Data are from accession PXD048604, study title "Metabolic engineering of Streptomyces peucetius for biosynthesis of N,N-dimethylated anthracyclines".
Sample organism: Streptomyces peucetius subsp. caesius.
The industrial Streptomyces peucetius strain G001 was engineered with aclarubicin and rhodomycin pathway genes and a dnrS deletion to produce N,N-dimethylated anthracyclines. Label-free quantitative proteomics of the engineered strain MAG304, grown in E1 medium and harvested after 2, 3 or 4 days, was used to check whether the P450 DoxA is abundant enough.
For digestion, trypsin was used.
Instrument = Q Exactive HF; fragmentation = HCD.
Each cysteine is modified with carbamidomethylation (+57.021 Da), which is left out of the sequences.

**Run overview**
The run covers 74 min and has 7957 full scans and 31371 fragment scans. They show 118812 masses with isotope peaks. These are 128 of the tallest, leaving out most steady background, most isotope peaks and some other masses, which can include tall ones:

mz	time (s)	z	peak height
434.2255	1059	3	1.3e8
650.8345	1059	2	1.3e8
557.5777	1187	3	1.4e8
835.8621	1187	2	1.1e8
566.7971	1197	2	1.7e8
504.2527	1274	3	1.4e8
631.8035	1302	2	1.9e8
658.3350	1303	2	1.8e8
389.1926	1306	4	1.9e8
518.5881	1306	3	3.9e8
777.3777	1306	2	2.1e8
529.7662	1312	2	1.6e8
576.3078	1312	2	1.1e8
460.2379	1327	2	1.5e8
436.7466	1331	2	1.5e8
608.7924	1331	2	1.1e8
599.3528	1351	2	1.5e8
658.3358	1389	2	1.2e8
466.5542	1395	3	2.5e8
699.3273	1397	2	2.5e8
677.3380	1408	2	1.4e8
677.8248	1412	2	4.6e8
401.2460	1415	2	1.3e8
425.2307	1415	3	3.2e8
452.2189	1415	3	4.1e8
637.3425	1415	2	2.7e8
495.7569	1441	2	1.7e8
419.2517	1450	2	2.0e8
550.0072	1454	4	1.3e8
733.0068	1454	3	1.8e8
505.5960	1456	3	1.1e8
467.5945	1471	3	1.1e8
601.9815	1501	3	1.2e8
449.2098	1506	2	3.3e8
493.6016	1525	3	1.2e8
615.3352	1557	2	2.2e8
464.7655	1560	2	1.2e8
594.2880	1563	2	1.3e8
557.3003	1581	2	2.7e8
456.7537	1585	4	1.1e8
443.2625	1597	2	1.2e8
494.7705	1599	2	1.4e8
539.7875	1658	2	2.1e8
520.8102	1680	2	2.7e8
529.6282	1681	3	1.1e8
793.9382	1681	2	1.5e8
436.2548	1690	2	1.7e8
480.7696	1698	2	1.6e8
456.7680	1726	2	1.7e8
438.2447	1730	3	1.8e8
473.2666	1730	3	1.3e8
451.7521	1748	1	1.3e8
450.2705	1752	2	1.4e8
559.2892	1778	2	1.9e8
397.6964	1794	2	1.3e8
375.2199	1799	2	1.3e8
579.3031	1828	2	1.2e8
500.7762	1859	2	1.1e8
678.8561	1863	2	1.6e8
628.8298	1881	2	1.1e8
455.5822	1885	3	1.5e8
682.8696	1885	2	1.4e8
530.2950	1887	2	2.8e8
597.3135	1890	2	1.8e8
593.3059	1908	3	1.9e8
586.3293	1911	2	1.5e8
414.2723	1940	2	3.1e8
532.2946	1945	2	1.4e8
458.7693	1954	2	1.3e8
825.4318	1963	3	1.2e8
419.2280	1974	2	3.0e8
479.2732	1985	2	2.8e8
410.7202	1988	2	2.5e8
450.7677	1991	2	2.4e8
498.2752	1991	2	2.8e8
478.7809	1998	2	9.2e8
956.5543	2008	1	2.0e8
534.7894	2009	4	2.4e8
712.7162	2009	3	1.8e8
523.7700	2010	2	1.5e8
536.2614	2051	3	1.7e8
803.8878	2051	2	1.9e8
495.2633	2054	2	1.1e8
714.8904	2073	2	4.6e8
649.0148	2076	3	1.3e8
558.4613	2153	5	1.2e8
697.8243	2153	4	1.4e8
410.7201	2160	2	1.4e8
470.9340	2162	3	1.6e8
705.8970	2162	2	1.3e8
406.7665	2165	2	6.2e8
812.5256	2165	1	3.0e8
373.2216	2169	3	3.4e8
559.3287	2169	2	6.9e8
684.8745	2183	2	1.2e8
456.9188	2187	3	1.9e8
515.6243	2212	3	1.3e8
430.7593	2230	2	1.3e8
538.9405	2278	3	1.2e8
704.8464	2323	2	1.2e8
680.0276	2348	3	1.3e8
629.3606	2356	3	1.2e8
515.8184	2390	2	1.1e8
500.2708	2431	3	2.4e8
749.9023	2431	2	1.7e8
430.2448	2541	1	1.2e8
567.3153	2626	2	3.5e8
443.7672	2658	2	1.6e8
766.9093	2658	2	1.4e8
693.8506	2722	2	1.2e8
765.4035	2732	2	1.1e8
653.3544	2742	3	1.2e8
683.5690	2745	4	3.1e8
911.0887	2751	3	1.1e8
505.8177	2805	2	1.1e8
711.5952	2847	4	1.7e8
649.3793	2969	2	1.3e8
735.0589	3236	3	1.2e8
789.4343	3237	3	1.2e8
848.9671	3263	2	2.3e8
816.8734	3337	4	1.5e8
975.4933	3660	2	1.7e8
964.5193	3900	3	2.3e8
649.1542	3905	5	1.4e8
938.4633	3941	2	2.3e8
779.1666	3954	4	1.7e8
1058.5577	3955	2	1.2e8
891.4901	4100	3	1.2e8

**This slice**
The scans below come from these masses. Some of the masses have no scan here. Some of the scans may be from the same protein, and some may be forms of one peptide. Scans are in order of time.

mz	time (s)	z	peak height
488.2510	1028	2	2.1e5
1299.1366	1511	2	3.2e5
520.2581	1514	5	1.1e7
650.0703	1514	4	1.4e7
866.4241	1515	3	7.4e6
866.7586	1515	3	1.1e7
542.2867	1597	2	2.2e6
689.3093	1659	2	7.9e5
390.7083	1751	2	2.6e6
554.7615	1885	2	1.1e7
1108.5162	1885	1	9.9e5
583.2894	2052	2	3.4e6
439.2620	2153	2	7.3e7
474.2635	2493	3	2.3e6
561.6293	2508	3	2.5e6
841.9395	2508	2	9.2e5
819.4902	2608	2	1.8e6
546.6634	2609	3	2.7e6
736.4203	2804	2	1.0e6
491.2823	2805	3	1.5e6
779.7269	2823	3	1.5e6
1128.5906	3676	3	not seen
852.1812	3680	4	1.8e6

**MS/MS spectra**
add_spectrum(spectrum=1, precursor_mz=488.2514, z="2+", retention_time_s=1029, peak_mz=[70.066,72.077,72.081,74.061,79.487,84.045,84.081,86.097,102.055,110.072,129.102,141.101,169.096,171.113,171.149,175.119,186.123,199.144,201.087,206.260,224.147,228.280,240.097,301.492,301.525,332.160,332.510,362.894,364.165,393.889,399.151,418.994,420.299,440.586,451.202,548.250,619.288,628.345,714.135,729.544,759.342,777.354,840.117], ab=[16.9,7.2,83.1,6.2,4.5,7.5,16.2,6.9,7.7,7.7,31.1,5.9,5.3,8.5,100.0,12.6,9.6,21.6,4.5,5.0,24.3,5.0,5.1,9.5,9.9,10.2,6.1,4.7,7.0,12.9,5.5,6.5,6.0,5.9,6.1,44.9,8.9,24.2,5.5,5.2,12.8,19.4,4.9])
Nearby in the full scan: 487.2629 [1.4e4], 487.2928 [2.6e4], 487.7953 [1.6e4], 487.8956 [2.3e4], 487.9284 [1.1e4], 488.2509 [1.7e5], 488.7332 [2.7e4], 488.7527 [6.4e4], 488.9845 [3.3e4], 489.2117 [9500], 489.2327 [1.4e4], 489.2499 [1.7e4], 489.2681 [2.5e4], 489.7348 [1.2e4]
Peak annotations: 364.165 -> y3 +CGK; 451.202 -> y4 +S; 548.250 -> y5 +P; 619.288 -> y6 +A; 777.354 -> y8 +GT; 199.144 -> b2 +VV; 129.102 -> y1-18; 186.123 -> y2-18; 759.342 -> y8-18; 171.149 -> a2; 141.101 -> int. AP-28; 169.096 -> int. AP; 70.066 -> P immonium; 72.081 -> V immonium; 74.061 -> T immonium; 84.081 -> K-17 immonium
Peptide call: VVGTAPSCGK
Est. probability: 99%
Protein: MarP family serine protease (OGH68_20065, A0ABY6IHV7)

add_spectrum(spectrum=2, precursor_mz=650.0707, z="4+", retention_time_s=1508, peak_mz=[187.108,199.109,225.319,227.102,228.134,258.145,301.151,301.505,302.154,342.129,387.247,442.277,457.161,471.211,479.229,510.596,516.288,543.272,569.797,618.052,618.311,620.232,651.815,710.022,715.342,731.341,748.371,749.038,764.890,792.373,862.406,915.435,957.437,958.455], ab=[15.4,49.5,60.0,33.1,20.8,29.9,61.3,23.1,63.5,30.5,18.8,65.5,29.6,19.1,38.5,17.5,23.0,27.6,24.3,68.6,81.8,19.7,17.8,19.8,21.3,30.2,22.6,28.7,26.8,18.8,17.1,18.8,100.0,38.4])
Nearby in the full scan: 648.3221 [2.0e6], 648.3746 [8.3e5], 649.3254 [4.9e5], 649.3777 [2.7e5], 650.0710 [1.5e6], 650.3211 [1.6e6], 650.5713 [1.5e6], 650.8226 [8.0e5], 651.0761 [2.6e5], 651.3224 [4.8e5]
Peak annotations: 442.277 -> y4; 731.341 -> y6 +CE; 957.437 -> y8 +PE; 479.229 -> y8^2; 543.272 -> y9^2 +K; 764.890 -> y13^2; 710.022 -> y19^3; 748.371 -> y20^3 +D; 618.052 -> y22^4 +PE; 342.129 -> int. PED
Peptide call: AGPEDDVAAKDVKTDKPECEPVAR
Est. probability: 90%

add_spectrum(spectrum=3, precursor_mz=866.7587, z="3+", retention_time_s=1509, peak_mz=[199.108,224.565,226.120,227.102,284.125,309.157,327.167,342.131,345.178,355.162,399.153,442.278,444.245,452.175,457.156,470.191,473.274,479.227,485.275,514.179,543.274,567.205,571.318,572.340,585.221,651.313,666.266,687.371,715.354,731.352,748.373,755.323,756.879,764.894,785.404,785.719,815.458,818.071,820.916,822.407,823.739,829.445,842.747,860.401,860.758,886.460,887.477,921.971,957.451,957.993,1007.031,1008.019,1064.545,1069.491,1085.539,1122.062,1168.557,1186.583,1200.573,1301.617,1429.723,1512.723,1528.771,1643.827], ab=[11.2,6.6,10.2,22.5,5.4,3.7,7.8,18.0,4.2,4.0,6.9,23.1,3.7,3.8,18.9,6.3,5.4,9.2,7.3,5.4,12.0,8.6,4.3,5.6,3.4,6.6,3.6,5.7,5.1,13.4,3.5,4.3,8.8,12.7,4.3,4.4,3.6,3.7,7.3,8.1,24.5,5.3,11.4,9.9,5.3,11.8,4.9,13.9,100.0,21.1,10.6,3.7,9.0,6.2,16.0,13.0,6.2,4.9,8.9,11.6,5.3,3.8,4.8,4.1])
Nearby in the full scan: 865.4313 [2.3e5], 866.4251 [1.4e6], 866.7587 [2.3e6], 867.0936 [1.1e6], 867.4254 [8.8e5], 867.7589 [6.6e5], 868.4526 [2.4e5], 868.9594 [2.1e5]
Peak annotations: 442.278 -> y4; 571.318 -> y5 +E; 731.352 -> y6 +C; 860.401 -> y7 +E; 957.451 -> y8 +P; 479.227 -> y8^2; 1085.539 -> y9 +K; 543.274 -> y9^2; 1200.573 -> y10 +D; 1301.617 -> y11 +T; 651.313 -> y11^2; 1429.723 -> y12 +K; 715.354 -> y12^2; 1528.771 -> y13 +V; 764.894 -> y13^2; 1643.827 -> y14 +D; 822.407 -> y14^2; 886.460 -> y15^2 +K; 921.971 -> y16^2 +A; 1007.031 -> y18^2 +VA; 1064.545 -> y19^2 +D; 1122.062 -> y20^2 +D; 1186.583 -> y21^2 +E; 823.739 -> y22^3 +P; 842.747 -> y23^3 +G; 226.120 -> b3 +AGP; 355.162 -> b4 +E; 470.191 -> b5 +D; 585.221 -> b6 +D; 755.323 -> b8 +VA; 1069.491 -> b11 +AKD; 1168.557 -> b12 +V; 1512.723 -> b15 +KTD; 820.916 -> b16^2 +K; 452.175 -> b5-18; 567.205 -> b6-18; 666.266 -> b7-18; 327.167 -> a4; 860.758 -> precursor-17^3; 199.108 -> int. PE-28; 227.102 -> int. PE; 284.125 -> int. GPE; 342.131 -> int. PED; 345.178 -> int. KTD; 399.153 -> int. GPED; 444.245 -> int. DVKT; 457.156 -> int. PEDD; 473.274 -> int. KTDK
Peptide call: AGPEDDVAAKDVKTDKPECEPVAR isolated at M+1
Est. probability: 99%

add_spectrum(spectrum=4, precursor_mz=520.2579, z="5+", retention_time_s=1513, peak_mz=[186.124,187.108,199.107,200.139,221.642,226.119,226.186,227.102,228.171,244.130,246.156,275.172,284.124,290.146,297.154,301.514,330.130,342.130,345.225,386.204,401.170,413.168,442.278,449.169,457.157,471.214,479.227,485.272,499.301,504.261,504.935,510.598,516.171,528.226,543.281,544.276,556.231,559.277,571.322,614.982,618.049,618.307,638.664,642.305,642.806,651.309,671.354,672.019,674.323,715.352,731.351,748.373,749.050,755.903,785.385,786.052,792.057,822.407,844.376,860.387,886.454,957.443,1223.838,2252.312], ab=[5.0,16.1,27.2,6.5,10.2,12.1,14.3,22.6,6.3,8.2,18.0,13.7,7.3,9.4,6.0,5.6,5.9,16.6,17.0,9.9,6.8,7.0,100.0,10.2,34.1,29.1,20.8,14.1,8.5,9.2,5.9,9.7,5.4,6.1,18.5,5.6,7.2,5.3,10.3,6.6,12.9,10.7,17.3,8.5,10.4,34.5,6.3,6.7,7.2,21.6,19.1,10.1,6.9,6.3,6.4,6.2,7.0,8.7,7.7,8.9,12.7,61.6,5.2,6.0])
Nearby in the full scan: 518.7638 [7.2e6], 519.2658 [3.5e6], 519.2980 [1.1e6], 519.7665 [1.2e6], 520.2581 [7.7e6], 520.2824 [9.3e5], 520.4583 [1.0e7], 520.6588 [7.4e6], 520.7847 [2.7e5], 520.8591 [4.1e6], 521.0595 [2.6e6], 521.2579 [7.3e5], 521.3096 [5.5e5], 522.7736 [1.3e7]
Same neutral mass as scan 2, at another charge and at about the same time. Shared peaks include scan 2's y4, y6, y8, y8^2 and y20^3.
Peak annotations: 246.156 -> y2 +AR; 345.225 -> y3 +V; 442.278 -> y4 +P; 221.642 -> y4^2; 571.322 -> y5 +E; 731.351 -> y6 +C; 860.387 -> y7 +E; 957.443 -> y8 +P; 479.227 -> y8^2; 651.309 -> y11^2 +TDK; 715.352 -> y12^2 +K; 822.407 -> y14^2 +DV; 886.454 -> y15^2 +K; 614.982 -> y16^3 +A; 638.664 -> y17^3 +A; 748.373 -> y20^3 +DDV; 226.119 -> b3 +AGP; 642.305 -> y11-18^2; 199.107 -> int. PE-28; 200.139 -> int. AK; 227.102 -> int. PE; 228.171 -> int. VK; 244.130 -> int. KD; 284.124 -> int. GPE; 330.130 -> int. DDV; 342.130 -> int. PED; 386.204 -> int. AAKD; 401.170 -> int. DDVA; 457.157 -> int. PEDD; 642.806 -> y11-18^2 isotope
Peptide call: AGPEDDVAAKDVKTDKPECEPVAR
Est. probability: 99%

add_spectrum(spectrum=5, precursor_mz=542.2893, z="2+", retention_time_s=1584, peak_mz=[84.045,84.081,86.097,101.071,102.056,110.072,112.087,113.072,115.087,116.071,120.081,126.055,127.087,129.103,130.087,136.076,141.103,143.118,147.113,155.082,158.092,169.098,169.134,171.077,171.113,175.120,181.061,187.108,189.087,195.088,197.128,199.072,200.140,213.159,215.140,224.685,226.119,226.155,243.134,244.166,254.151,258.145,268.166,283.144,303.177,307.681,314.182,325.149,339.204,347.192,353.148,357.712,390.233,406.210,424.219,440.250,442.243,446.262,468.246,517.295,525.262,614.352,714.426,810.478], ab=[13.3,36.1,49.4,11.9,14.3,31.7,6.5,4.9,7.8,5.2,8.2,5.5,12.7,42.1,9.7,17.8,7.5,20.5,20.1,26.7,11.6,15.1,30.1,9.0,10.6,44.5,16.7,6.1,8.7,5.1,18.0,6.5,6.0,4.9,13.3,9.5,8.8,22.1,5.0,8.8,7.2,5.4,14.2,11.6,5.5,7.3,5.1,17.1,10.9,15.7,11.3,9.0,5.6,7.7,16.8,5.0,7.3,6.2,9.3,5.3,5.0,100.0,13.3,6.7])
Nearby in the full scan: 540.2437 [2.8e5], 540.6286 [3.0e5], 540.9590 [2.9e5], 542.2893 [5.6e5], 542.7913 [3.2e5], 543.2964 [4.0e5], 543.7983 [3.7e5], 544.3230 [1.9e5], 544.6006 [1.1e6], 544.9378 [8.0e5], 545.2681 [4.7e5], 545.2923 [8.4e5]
Peak annotations: 147.113 -> y1 +K; 347.192 -> y3 +AE; 446.262 -> y4 +V; 517.295 -> y5 +A; 614.352 -> y6 +P; 307.681 -> y6^2; 810.478 -> y8 +PV; 129.103 -> y1-18; 130.087 -> y1-17; 258.145 -> y2-18; 199.072 -> b2-18; 353.148 -> b4-18; 102.056 -> a1; 189.087 -> a2; 254.151 -> int. GPV; 268.166 -> int. VPA; 339.204 -> int. PAVA; 468.246 -> int. PAVAE; 84.045 -> E-18 immonium; 84.081 -> K-17 immonium
Peptide call: ESGPVPAVAEK
Est. probability: 99%

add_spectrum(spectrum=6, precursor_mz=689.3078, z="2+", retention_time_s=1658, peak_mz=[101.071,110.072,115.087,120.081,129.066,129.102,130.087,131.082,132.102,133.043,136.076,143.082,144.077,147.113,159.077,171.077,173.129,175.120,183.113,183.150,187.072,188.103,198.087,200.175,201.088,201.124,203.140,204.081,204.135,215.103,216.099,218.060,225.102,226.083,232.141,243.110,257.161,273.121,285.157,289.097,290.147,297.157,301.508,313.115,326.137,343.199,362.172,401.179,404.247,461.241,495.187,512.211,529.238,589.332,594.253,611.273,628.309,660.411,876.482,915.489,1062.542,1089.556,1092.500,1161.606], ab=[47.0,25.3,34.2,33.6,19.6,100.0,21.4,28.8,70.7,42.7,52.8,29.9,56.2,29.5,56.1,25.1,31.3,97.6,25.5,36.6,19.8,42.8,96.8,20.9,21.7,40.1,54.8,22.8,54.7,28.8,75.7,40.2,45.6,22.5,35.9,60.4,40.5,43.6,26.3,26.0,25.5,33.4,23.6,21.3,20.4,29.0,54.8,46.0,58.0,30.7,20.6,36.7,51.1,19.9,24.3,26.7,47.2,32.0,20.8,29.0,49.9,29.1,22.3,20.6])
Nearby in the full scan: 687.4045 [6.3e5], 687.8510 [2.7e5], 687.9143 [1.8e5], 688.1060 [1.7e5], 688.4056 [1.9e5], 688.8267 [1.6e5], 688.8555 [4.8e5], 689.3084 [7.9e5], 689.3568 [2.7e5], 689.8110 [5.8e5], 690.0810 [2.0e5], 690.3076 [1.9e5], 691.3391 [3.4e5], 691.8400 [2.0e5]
Peak annotations: 132.102 -> y1 +L; 203.140 -> y2 +A; 159.077 -> b2 +SA; 273.121 -> b3 +N; 401.179 -> b4 +Q; 529.238 -> b5 +Q; 628.309 -> b6 +V; 512.211 -> b5-17; 131.082 -> a2; 101.071 -> Q immonium; 133.043 -> C(cam) immonium
Peptide call: SANQQVDSQGCAL
Est. probability: 99%
Protein: MarP family serine protease (OGH68_20065, A0ABY6IHV7)

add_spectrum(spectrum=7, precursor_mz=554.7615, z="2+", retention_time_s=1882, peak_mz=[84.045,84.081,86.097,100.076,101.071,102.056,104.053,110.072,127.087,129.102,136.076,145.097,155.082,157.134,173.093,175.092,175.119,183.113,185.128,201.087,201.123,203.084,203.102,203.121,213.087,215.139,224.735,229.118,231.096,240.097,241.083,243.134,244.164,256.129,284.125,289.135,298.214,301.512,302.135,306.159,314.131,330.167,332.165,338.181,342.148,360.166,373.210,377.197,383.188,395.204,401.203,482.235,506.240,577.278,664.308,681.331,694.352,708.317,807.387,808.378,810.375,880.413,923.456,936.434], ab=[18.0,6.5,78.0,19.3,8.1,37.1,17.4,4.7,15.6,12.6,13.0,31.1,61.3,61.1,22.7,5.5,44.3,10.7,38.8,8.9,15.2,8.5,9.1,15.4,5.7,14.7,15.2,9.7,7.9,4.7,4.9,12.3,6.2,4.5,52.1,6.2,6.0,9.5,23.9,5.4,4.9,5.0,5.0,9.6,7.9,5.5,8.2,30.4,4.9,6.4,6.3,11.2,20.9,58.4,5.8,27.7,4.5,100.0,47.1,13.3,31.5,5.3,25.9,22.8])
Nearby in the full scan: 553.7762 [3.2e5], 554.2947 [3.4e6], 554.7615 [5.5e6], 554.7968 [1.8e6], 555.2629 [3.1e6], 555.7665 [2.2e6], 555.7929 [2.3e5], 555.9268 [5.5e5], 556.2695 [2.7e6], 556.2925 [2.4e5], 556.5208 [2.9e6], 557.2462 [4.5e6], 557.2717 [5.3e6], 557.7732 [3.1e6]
Peak annotations: 175.119 -> y1 +R; 306.159 -> y2 +M; 377.197 -> y3 +A; 506.240 -> y4 +E; 577.278 -> y5 +A; 708.317 -> y6 +M; 807.387 -> y7 +V; 936.434 -> y8 +E; 173.093 -> b2 +AT; 302.135 -> b3 +E; 401.203 -> b4 +V; 289.135 -> y2-17; 155.082 -> b2-18; 284.125 -> b3-18; 145.097 -> a2; 373.210 -> a4; 175.092 -> int. MA-28; 201.087 -> int. AE; 201.123 -> int. EV-28; 203.084 -> int. MA; 203.102 -> int. TE-28; 213.087 -> int. TE-18; 229.118 -> int. EV; 231.096 -> int. TE; 330.167 -> int. TEV; 84.045 -> E-18 immonium; 102.056 -> E immonium; 104.053 -> M immonium
Peptide call: ATEVMAEAMR
Est. probability: 99%
Probable second peptide in the scan: AILEQASGYR (2+, m/z 554.30): 185.128 -> b2; 298.214 -> b3; 338.181 -> y2; 395.204 -> y3; 482.235 -> y4; 681.331 -> y6; 810.375 -> y7; 923.456 -> y8

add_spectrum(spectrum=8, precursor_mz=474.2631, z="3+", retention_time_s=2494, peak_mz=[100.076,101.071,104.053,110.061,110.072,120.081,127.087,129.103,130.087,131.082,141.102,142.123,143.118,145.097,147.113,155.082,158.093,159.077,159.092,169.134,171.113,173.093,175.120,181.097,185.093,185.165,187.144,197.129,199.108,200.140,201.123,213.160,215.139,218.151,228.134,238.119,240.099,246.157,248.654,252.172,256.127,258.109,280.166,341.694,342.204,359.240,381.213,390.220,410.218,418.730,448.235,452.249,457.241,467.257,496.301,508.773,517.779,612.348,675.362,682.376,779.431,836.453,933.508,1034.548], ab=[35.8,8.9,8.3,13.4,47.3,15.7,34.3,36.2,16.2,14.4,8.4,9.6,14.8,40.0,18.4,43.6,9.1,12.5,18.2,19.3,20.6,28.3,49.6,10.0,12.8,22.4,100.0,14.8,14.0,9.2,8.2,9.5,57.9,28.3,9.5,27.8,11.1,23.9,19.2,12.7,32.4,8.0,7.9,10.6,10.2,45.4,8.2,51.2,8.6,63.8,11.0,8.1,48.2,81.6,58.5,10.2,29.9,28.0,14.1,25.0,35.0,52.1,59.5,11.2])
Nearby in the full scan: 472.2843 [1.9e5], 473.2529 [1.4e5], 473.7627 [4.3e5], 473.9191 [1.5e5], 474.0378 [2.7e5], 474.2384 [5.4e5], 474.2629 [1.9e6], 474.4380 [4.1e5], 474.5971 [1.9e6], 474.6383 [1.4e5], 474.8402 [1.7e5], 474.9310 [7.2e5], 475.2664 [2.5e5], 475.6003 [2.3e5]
Peak annotations: 175.120 -> y1 +R; 246.157 -> y2 +A; 359.240 -> y3 +L; 496.301 -> y4 +H; 248.654 -> y4^2; 682.376 -> y5 +W; 341.694 -> y5^2; 779.431 -> y6 +P; 390.220 -> y6^2; 836.453 -> y7 +G; 418.730 -> y7^2; 933.508 -> y8 +P; 467.257 -> y8^2; 1034.548 -> y9 +T; 517.779 -> y9^2; 173.093 -> b2 +AT; 158.093 -> y1-17; 410.218 -> y7-17^2; 508.773 -> y9-18^2; 155.082 -> b2-18; 256.127 -> b3-18; 145.097 -> a2; 171.113 -> int. TP-28; 181.097 -> int. TP-18; 187.144 -> int. TI-28; 197.129 -> int. TI-18; 199.108 -> int. TP; 215.139 -> int. TI; 110.072 -> H immonium; 159.092 -> W immonium
Peptide call: ATTITPGPWHLAR
Est. probability: 99%
Protein: Urease subunit alpha (ureC, A0ABY6I3H3)

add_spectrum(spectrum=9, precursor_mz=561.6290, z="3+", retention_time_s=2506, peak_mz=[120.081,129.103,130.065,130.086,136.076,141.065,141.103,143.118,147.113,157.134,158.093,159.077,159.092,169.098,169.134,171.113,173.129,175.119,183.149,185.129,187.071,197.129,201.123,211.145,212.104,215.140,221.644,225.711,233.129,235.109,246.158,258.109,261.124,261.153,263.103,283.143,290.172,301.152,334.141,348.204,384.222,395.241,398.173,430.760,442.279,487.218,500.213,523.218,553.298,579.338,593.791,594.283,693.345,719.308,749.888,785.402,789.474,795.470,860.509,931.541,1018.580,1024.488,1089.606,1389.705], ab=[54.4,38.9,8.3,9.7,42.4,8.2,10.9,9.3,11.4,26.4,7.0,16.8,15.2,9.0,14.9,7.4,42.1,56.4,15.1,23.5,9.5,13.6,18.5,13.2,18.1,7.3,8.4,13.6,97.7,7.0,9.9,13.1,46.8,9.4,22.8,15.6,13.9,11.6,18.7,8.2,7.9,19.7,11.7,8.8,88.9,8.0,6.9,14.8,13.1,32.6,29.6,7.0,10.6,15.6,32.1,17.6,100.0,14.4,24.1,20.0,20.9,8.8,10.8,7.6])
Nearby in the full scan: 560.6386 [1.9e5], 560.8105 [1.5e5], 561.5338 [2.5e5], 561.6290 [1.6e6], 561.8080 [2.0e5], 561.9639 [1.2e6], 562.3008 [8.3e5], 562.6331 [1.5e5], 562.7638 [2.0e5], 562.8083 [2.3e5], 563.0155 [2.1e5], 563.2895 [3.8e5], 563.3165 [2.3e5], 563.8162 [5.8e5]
Peak annotations: 175.119 -> y1 +R; 246.158 -> y2 +A; 442.279 -> y4 +PV; 221.644 -> y4^2; 579.338 -> y5 +H; 290.172 -> y5^2; 789.474 -> y7 +PL; 395.241 -> y7^2; 860.509 -> y8 +A; 430.760 -> y8^2; 931.541 -> y9 +A; 1018.580 -> y10 +S; 1089.606 -> y11 +A; 261.124 -> b2 +PY; 523.218 -> b4 +FD; 158.093 -> y1-17; 233.129 -> a2; 141.065 -> int. AS-18; 141.103 -> int. AP-28; 143.118 -> int. VA-28; 159.077 -> int. AS; 169.098 -> int. AP; 169.134 -> int. PV-28; 171.113 -> int. VA; 183.149 -> int. PL-28; 187.071 -> int. DA; 197.129 -> int. PV; 211.145 -> int. PL; 235.109 -> int. FD-28; 258.109 -> int. DAA; 263.103 -> int. FD; 301.152 -> int. AASA; 334.141 -> int. FDA; 348.204 -> int. PLH; 120.081 -> F immonium; 136.076 -> Y immonium
Peptide call: PYFDAASAAPLHPVAR
Est. probability: 99%
Protein: Cysteine desulfurase/sulfurtransferase TusA family protein (OGH68_09475, A0ABY6I3Z0)

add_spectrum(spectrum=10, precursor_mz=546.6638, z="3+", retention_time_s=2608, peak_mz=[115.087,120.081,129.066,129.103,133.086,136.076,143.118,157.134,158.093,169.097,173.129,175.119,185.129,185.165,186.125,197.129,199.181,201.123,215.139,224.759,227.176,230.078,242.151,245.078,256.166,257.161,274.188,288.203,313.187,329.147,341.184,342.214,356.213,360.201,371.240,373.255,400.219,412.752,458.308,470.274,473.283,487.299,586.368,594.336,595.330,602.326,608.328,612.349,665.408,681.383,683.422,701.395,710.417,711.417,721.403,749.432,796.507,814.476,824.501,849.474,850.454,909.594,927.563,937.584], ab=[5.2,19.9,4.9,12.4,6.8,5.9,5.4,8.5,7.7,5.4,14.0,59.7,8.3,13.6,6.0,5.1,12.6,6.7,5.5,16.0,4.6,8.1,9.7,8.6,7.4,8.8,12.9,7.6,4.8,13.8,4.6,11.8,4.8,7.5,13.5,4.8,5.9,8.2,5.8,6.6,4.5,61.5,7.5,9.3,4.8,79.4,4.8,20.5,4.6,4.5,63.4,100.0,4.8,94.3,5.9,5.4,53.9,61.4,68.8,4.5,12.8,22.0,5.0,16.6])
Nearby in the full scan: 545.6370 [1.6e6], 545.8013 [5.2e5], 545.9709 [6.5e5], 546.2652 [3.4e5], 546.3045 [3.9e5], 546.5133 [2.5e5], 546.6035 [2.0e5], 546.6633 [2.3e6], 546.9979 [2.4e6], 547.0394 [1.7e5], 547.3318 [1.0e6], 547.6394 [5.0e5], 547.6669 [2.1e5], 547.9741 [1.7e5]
Peak annotations: 175.119 -> y1 +R; 274.188 -> y2 +V; 373.255 -> y3 +V; 487.299 -> y4 +N; 602.326 -> y5 +D; 701.395 -> y6 +V; 814.476 -> y7 +I; 927.563 -> y8 +I; 215.139 -> b2 +LT; 371.240 -> b3 +R; 186.125 -> b3^2; 612.349 -> b6 +PGS; 711.417 -> b7 +V; 356.213 -> b7^2; 824.501 -> b8 +I; 412.752 -> b8^2; 937.584 -> b9 +I; 158.093 -> y1-17; 257.161 -> y2-17; 470.274 -> y4-17; 197.129 -> b2-18; 594.336 -> b6-18; 683.422 -> a7; 796.507 -> a8; 909.594 -> a9; 199.181 -> int. II-28; 227.176 -> int. II; 230.078 -> int. DN; 313.187 -> int. NVV; 329.147 -> int. VDN; 341.184 -> int. PGSV
Peptide call: LTRPGSVIIVDNVVR
Est. probability: 99%

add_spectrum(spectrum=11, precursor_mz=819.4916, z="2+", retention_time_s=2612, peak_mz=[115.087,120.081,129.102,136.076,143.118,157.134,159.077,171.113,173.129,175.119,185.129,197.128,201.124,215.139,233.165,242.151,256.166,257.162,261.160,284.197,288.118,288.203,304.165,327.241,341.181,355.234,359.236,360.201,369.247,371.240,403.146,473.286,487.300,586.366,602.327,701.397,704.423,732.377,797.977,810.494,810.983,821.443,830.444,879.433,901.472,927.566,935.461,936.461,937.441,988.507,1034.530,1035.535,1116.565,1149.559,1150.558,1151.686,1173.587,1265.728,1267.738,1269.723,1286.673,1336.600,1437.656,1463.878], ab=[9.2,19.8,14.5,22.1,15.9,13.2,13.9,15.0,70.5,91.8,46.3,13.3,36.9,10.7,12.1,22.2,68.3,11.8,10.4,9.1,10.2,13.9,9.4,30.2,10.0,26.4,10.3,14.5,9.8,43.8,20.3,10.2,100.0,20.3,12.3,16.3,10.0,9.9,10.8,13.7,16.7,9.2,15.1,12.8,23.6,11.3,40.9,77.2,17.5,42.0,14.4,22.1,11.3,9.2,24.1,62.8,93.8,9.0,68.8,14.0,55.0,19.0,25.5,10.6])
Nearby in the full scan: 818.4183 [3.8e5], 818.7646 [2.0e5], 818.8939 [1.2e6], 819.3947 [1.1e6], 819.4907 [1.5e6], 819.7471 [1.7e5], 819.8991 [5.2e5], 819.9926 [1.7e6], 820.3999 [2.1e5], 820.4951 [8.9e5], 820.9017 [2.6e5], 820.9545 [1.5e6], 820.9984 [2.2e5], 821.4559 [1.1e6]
Same neutral mass as scan 10, at another charge and at about the same time. Shared peaks include that scan's b2, b3, y1, y4, y5, y6 and y8.
Peak annotations: 175.119 -> y1 +R; 487.300 -> y4 +NVV; 602.327 -> y5 +D; 701.397 -> y6 +V; 927.566 -> y8 +II; 1267.738 -> y12; 215.139 -> b2 +LT; 371.240 -> b3 +R; 1151.686 -> b11; 1265.728 -> b12 +N; 257.162 -> y2-17; 197.128 -> b2-18; 810.983 -> precursor-17^2; 341.181 -> int. PGSV
Peptide call: LTRPGSVIIVDNVVR
Est. probability: 98%
Probable second peptide in the scan: TVTGEDVGFEELGGAR (2+, m/z 818.90): 201.124 -> b2; 360.201 -> y4; 473.286 -> y5; 935.461 -> y9; 1034.530 -> y10; 1149.559 -> y11

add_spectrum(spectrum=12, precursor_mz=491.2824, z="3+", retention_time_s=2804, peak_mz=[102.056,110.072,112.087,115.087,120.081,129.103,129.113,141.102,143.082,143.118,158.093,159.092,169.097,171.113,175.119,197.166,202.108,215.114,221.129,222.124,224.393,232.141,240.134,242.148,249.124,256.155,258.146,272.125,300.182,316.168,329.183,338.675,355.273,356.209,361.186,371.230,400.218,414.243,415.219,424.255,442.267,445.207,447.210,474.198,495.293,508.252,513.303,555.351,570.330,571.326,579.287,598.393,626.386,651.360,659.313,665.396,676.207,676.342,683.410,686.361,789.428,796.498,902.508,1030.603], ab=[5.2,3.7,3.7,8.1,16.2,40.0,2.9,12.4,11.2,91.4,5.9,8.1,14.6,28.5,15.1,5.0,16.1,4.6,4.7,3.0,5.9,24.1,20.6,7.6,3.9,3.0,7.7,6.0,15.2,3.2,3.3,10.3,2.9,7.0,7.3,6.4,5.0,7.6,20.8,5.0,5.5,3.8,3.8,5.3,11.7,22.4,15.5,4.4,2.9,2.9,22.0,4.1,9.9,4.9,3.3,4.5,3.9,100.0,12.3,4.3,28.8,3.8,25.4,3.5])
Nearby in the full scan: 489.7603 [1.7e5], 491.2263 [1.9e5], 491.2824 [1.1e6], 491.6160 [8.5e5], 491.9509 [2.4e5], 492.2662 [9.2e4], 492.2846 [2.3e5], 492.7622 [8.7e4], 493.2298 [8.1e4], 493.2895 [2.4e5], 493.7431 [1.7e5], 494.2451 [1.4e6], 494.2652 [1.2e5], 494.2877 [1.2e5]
Peak annotations: 175.119 -> y1 +R; 232.141 -> y2 +G; 361.186 -> y3 +E; 508.252 -> y4 +F; 579.287 -> y5 +A; 676.342 -> y6 +P; 338.675 -> y6^2; 789.428 -> y7 +L; 902.508 -> y8 +L; 1030.603 -> y9 +K; 651.360 -> y12^2 +AAE; 171.113 -> b2 +AV; 242.148 -> b3 +A; 570.330 -> b6 +AEK; 683.410 -> b7 +L; 796.498 -> b8 +L; 158.093 -> y1-17; 215.114 -> y2-17; 659.313 -> y6-17; 571.326 -> y10-18^2; 665.396 -> b7-18; 143.118 -> a2; 115.087 -> int. AA-28; 141.102 -> int. PA-28; 143.082 -> int. AA; 169.097 -> int. PA; 240.134 -> int. EK-18; 258.146 -> int. EK; 272.125 -> int. AAE; 316.168 -> int. PAF; 329.183 -> int. AEK; 355.273 -> int. KLL; 371.230 -> int. EKL; 400.218 -> int. AAEK; 442.267 -> int. AEKL; 445.207 -> int. PAFE; 102.056 -> E immonium; 112.087 -> R-17 immonium; 120.081 -> F immonium; 129.113 -> R immonium
Peptide call: AVAAEKLLPAFEGR
Est. probability: 99%

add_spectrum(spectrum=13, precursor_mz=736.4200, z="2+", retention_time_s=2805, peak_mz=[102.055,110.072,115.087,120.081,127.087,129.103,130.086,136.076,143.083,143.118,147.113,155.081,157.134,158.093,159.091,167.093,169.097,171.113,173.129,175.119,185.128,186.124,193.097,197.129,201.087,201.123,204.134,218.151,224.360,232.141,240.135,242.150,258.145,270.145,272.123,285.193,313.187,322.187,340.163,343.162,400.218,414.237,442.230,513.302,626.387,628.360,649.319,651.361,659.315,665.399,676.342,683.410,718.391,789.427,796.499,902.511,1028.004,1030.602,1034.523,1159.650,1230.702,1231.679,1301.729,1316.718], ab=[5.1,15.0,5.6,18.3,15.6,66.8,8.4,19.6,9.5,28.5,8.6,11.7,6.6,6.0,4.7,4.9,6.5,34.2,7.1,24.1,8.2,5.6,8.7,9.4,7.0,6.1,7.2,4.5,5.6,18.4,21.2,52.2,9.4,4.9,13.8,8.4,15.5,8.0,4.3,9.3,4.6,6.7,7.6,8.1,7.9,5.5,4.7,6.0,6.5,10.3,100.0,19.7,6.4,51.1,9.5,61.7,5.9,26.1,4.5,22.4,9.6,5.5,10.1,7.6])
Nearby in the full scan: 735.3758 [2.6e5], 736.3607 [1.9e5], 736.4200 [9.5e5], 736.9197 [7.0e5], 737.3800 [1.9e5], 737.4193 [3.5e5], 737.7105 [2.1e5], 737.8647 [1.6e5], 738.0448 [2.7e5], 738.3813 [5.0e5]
The same neutral mass as scan 12, in a different charge state and at about the same time. Shared peaks include scan 12's b8, y1, y2, y6, y7, y8, y9 and y12^2.
Peak annotations: 175.119 -> y1 +R; 232.141 -> y2 +G; 676.342 -> y6; 789.427 -> y7 +L; 902.511 -> y8 +L; 1030.602 -> y9 +K; 1159.650 -> y10 +E; 1301.729 -> y12 +AA; 651.361 -> y12^2; 171.113 -> b2 +AV; 242.150 -> b3 +A; 313.187 -> b4 +A; 442.230 -> b5 +E; 683.410 -> b7 +KL; 796.499 -> b8 +L; 158.093 -> y1-17; 659.315 -> y6-17; 665.399 -> b7-18; 143.118 -> a2; 285.193 -> a4; 414.237 -> a5; 115.087 -> int. AA-28; 143.083 -> int. AA; 169.097 -> int. PA; 201.087 -> int. AE; 240.135 -> int. EK-18; 258.145 -> int. EK; 272.123 -> int. AAE; 400.218 -> int. AAEK; 102.055 -> E immonium; 120.081 -> F immonium
Peptide call: AVAAEKLLPAFEGR
Est. probability: 99%

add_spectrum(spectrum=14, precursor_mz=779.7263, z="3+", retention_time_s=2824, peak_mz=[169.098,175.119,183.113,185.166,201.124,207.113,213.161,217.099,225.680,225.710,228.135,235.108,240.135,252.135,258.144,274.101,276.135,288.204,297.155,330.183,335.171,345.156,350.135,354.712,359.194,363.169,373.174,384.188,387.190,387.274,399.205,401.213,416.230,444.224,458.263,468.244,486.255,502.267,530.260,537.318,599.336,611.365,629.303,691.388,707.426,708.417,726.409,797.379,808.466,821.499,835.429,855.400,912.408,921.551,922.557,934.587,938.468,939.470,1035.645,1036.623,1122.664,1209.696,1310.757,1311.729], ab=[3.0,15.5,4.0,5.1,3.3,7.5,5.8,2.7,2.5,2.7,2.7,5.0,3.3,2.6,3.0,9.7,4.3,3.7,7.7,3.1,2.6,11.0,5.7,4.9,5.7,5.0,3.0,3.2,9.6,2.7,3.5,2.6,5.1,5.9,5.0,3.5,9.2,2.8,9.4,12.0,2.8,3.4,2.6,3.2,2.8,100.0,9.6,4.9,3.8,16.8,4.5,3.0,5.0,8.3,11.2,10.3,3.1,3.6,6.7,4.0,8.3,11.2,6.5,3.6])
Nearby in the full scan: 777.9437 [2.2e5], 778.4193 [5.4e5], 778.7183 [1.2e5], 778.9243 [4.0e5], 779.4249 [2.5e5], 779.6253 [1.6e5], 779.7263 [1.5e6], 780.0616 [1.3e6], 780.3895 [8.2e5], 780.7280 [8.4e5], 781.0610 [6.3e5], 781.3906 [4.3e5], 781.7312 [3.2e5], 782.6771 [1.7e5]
Peak annotations: 175.119 -> y1 +R; 288.204 -> y2 +L; 387.274 -> y3 +V; 611.365 -> y5 +SH; 708.417 -> y6 +P; 354.712 -> y6^2; 821.499 -> y7 +I; 934.587 -> y8 +L; 1122.664 -> y10 +ST; 1209.696 -> y11 +S; 1310.757 -> y12 +T; 938.468 -> y18^2; 276.135 -> b3 +AGF; 363.169 -> b4 +S; 691.388 -> y6-17; 345.156 -> b4-18; 444.224 -> b5-18; 335.171 -> a4; 185.166 -> int. VL-28; 207.113 -> int. FS-28; 213.161 -> int. VL; 217.099 -> int. FS-18; 235.108 -> int. FS
Peptide call: AGFSVSSGSSCTSSTLIPSHVLR
Est. probability: 99%
Protein: Cysteine desulfurase/sulfurtransferase TusA family protein (OGH68_09475, A0ABY6I3Z0)

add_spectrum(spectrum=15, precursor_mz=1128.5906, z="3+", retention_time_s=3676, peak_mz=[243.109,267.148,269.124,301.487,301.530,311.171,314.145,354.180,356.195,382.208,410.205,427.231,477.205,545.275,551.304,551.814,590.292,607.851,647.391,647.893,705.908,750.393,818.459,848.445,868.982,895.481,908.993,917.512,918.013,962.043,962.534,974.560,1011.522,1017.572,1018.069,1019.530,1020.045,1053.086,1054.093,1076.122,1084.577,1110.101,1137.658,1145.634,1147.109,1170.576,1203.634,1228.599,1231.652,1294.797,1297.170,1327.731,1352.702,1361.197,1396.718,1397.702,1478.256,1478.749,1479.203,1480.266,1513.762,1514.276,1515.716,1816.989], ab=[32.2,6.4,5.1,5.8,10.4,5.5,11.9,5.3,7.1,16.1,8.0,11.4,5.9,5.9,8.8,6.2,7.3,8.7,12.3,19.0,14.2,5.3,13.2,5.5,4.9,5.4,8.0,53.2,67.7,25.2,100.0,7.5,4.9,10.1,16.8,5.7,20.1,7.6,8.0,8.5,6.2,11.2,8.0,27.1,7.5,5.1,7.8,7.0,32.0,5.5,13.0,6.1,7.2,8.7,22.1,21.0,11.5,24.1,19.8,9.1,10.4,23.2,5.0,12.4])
Peak annotations: 848.445 -> y8; 551.304 -> y10^2 +PR; 607.851 -> y11^2 +L; 705.908 -> y13^2 +PV; 818.459 -> y15^2 +PQ; 868.982 -> y16^2 +T; 917.512 -> y17^2 +P; 1017.572 -> y19^2 +SI; 1053.086 -> y20^2 +A; 1110.101 -> y21^2 +N; 1145.634 -> y22^2 +A; 1231.652 -> y24^2 +GD; 1297.170 -> y25^2 +M; 1361.197 -> y26^2 +Q; 1396.718 -> y27^2 +A; 1478.256 -> y28^2 +Y; 1513.762 -> y29^2 +A; 243.109 -> b3 +GGQ; 356.195 -> b4 +I; 427.231 -> b5 +A; 590.292 -> b6 +Y; 1084.577 -> y10-17; 1816.989 -> y17-17; 908.993 -> y17-17^2; 1352.702 -> y26-17^2; 410.205 -> b5-17; 918.013 -> y17^2 isotope; 1018.069 -> y19^2 isotope; 1478.749 -> y28^2 isotope; 1514.276 -> y29^2 isotope
Peptide call: GGQIAYAQMGDANASIPTPQPVLPRPMFGALGR isolated at M+2
Est. probability: 90%
Protein: Urease subunit alpha (ureC, A0ABY6I3H3)

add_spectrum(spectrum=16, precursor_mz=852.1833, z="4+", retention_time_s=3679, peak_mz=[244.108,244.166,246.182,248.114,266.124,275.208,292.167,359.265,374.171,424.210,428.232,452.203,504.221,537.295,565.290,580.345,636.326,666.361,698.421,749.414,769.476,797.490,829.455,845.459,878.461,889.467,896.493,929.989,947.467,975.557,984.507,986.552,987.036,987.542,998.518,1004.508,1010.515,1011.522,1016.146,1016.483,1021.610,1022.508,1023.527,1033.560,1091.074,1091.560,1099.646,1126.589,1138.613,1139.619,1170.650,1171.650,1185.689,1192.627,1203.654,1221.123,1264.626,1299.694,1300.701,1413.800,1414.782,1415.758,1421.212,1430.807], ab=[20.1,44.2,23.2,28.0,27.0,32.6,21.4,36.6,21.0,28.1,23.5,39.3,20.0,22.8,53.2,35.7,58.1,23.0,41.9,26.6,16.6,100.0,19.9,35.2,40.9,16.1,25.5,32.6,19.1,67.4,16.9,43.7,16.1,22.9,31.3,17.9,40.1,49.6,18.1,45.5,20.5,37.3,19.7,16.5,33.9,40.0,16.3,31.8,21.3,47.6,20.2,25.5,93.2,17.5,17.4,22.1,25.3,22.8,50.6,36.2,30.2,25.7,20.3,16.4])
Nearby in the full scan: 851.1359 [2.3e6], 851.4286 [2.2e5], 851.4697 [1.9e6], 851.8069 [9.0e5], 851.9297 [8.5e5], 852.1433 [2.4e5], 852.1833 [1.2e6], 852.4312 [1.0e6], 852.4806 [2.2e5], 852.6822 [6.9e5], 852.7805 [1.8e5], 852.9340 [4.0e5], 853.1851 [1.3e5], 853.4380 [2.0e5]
Peak annotations: 246.182 -> y2 +VK; 359.265 -> y3 +L; 1033.560 -> y9; 1415.758 -> y12 +PER; 929.989 -> y16^2; 998.518 -> y17^2 +H; 1091.074 -> y20^2 +GGA; 1126.589 -> y21^2 +A; 947.467 -> y27^3; 266.124 -> b3 +HAG; 452.203 -> b4 +W; 565.290 -> b5 +I; 636.326 -> b6 +A; 749.414 -> b7 +L; 878.461 -> b8 +E; 1022.508 -> b10 +SG; 1016.146 -> b29^3; 1171.650 -> y10-18; 1300.701 -> y11-18; 248.114 -> b3-18; 1004.508 -> b10-18; 424.210 -> a4; 537.295 -> a5; 374.171 -> int. PFE; 428.232 -> int. AGWI; 1016.483 -> b29^3 isotope
Peptide call: HAGWIALESGMAGGAHGICLPERPFEVSDLVK isolated at M+1
Est. probability: 90%

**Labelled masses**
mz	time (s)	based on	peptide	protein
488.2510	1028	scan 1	VVGTAPSCGK	MarP family serine protease (A0ABY6IHV7)
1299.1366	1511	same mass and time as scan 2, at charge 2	AGPEDDVAAKDVKTDKPECEPVAR	-
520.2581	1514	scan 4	AGPEDDVAAKDVKTDKPECEPVAR	-
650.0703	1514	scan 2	AGPEDDVAAKDVKTDKPECEPVAR	-
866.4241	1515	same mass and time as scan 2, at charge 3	AGPEDDVAAKDVKTDKPECEPVAR	-
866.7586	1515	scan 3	AGPEDDVAAKDVKTDKPECEPVAR isolated at M+1	-
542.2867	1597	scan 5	ESGPVPAVAEK	-
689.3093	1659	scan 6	SANQQVDSQGCAL	MarP family serine protease (A0ABY6IHV7)
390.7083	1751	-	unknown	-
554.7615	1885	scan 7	ATEVMAEAMR	-
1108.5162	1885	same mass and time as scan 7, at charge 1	ATEVMAEAMR	-
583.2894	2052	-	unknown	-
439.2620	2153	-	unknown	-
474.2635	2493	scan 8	ATTITPGPWHLAR	ureC
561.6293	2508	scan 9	PYFDAASAAPLHPVAR	Cysteine desulfurase/sulfurtransferase TusA family protein (A0ABY6I3Z0)
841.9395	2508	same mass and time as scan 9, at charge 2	PYFDAASAAPLHPVAR	Cysteine desulfurase/sulfurtransferase TusA family protein (A0ABY6I3Z0)
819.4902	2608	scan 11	LTRPGSVIIVDNVVR	-
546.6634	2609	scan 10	LTRPGSVIIVDNVVR	-
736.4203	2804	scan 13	AVAAEKLLPAFEGR	-
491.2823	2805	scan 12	AVAAEKLLPAFEGR	-
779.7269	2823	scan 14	AGFSVSSGSSCTSSTLIPSHVLR	Cysteine desulfurase/sulfurtransferase TusA family protein (A0ABY6I3Z0)
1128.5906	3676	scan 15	GGQIAYAQMGDANASIPTPQPVLPRPMFGALGR isolated at M+2	ureC
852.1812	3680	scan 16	HAGWIALESGMAGGAHGICLPERPFEVSDLVK isolated at M+1	-

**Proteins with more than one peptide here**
- Scans 1 and 6: 2 peptides of MarP family serine protease (OGH68_20065, A0ABY6IHV7). These scans cover residues 207-216 and 390-402 of its 402 residues.
- Scans 8 and 15: 2 peptides of Urease subunit alpha (ureC, A0ABY6I3H3). These scans cover residues 174-186 and 456-488 of its 573 residues.
- Scans 9 and 14: 2 peptides of Cysteine desulfurase/sulfurtransferase TusA family protein (OGH68_09475, A0ABY6I3Z0). These scans cover residues 2-17 and 310-332 of its 470 residues.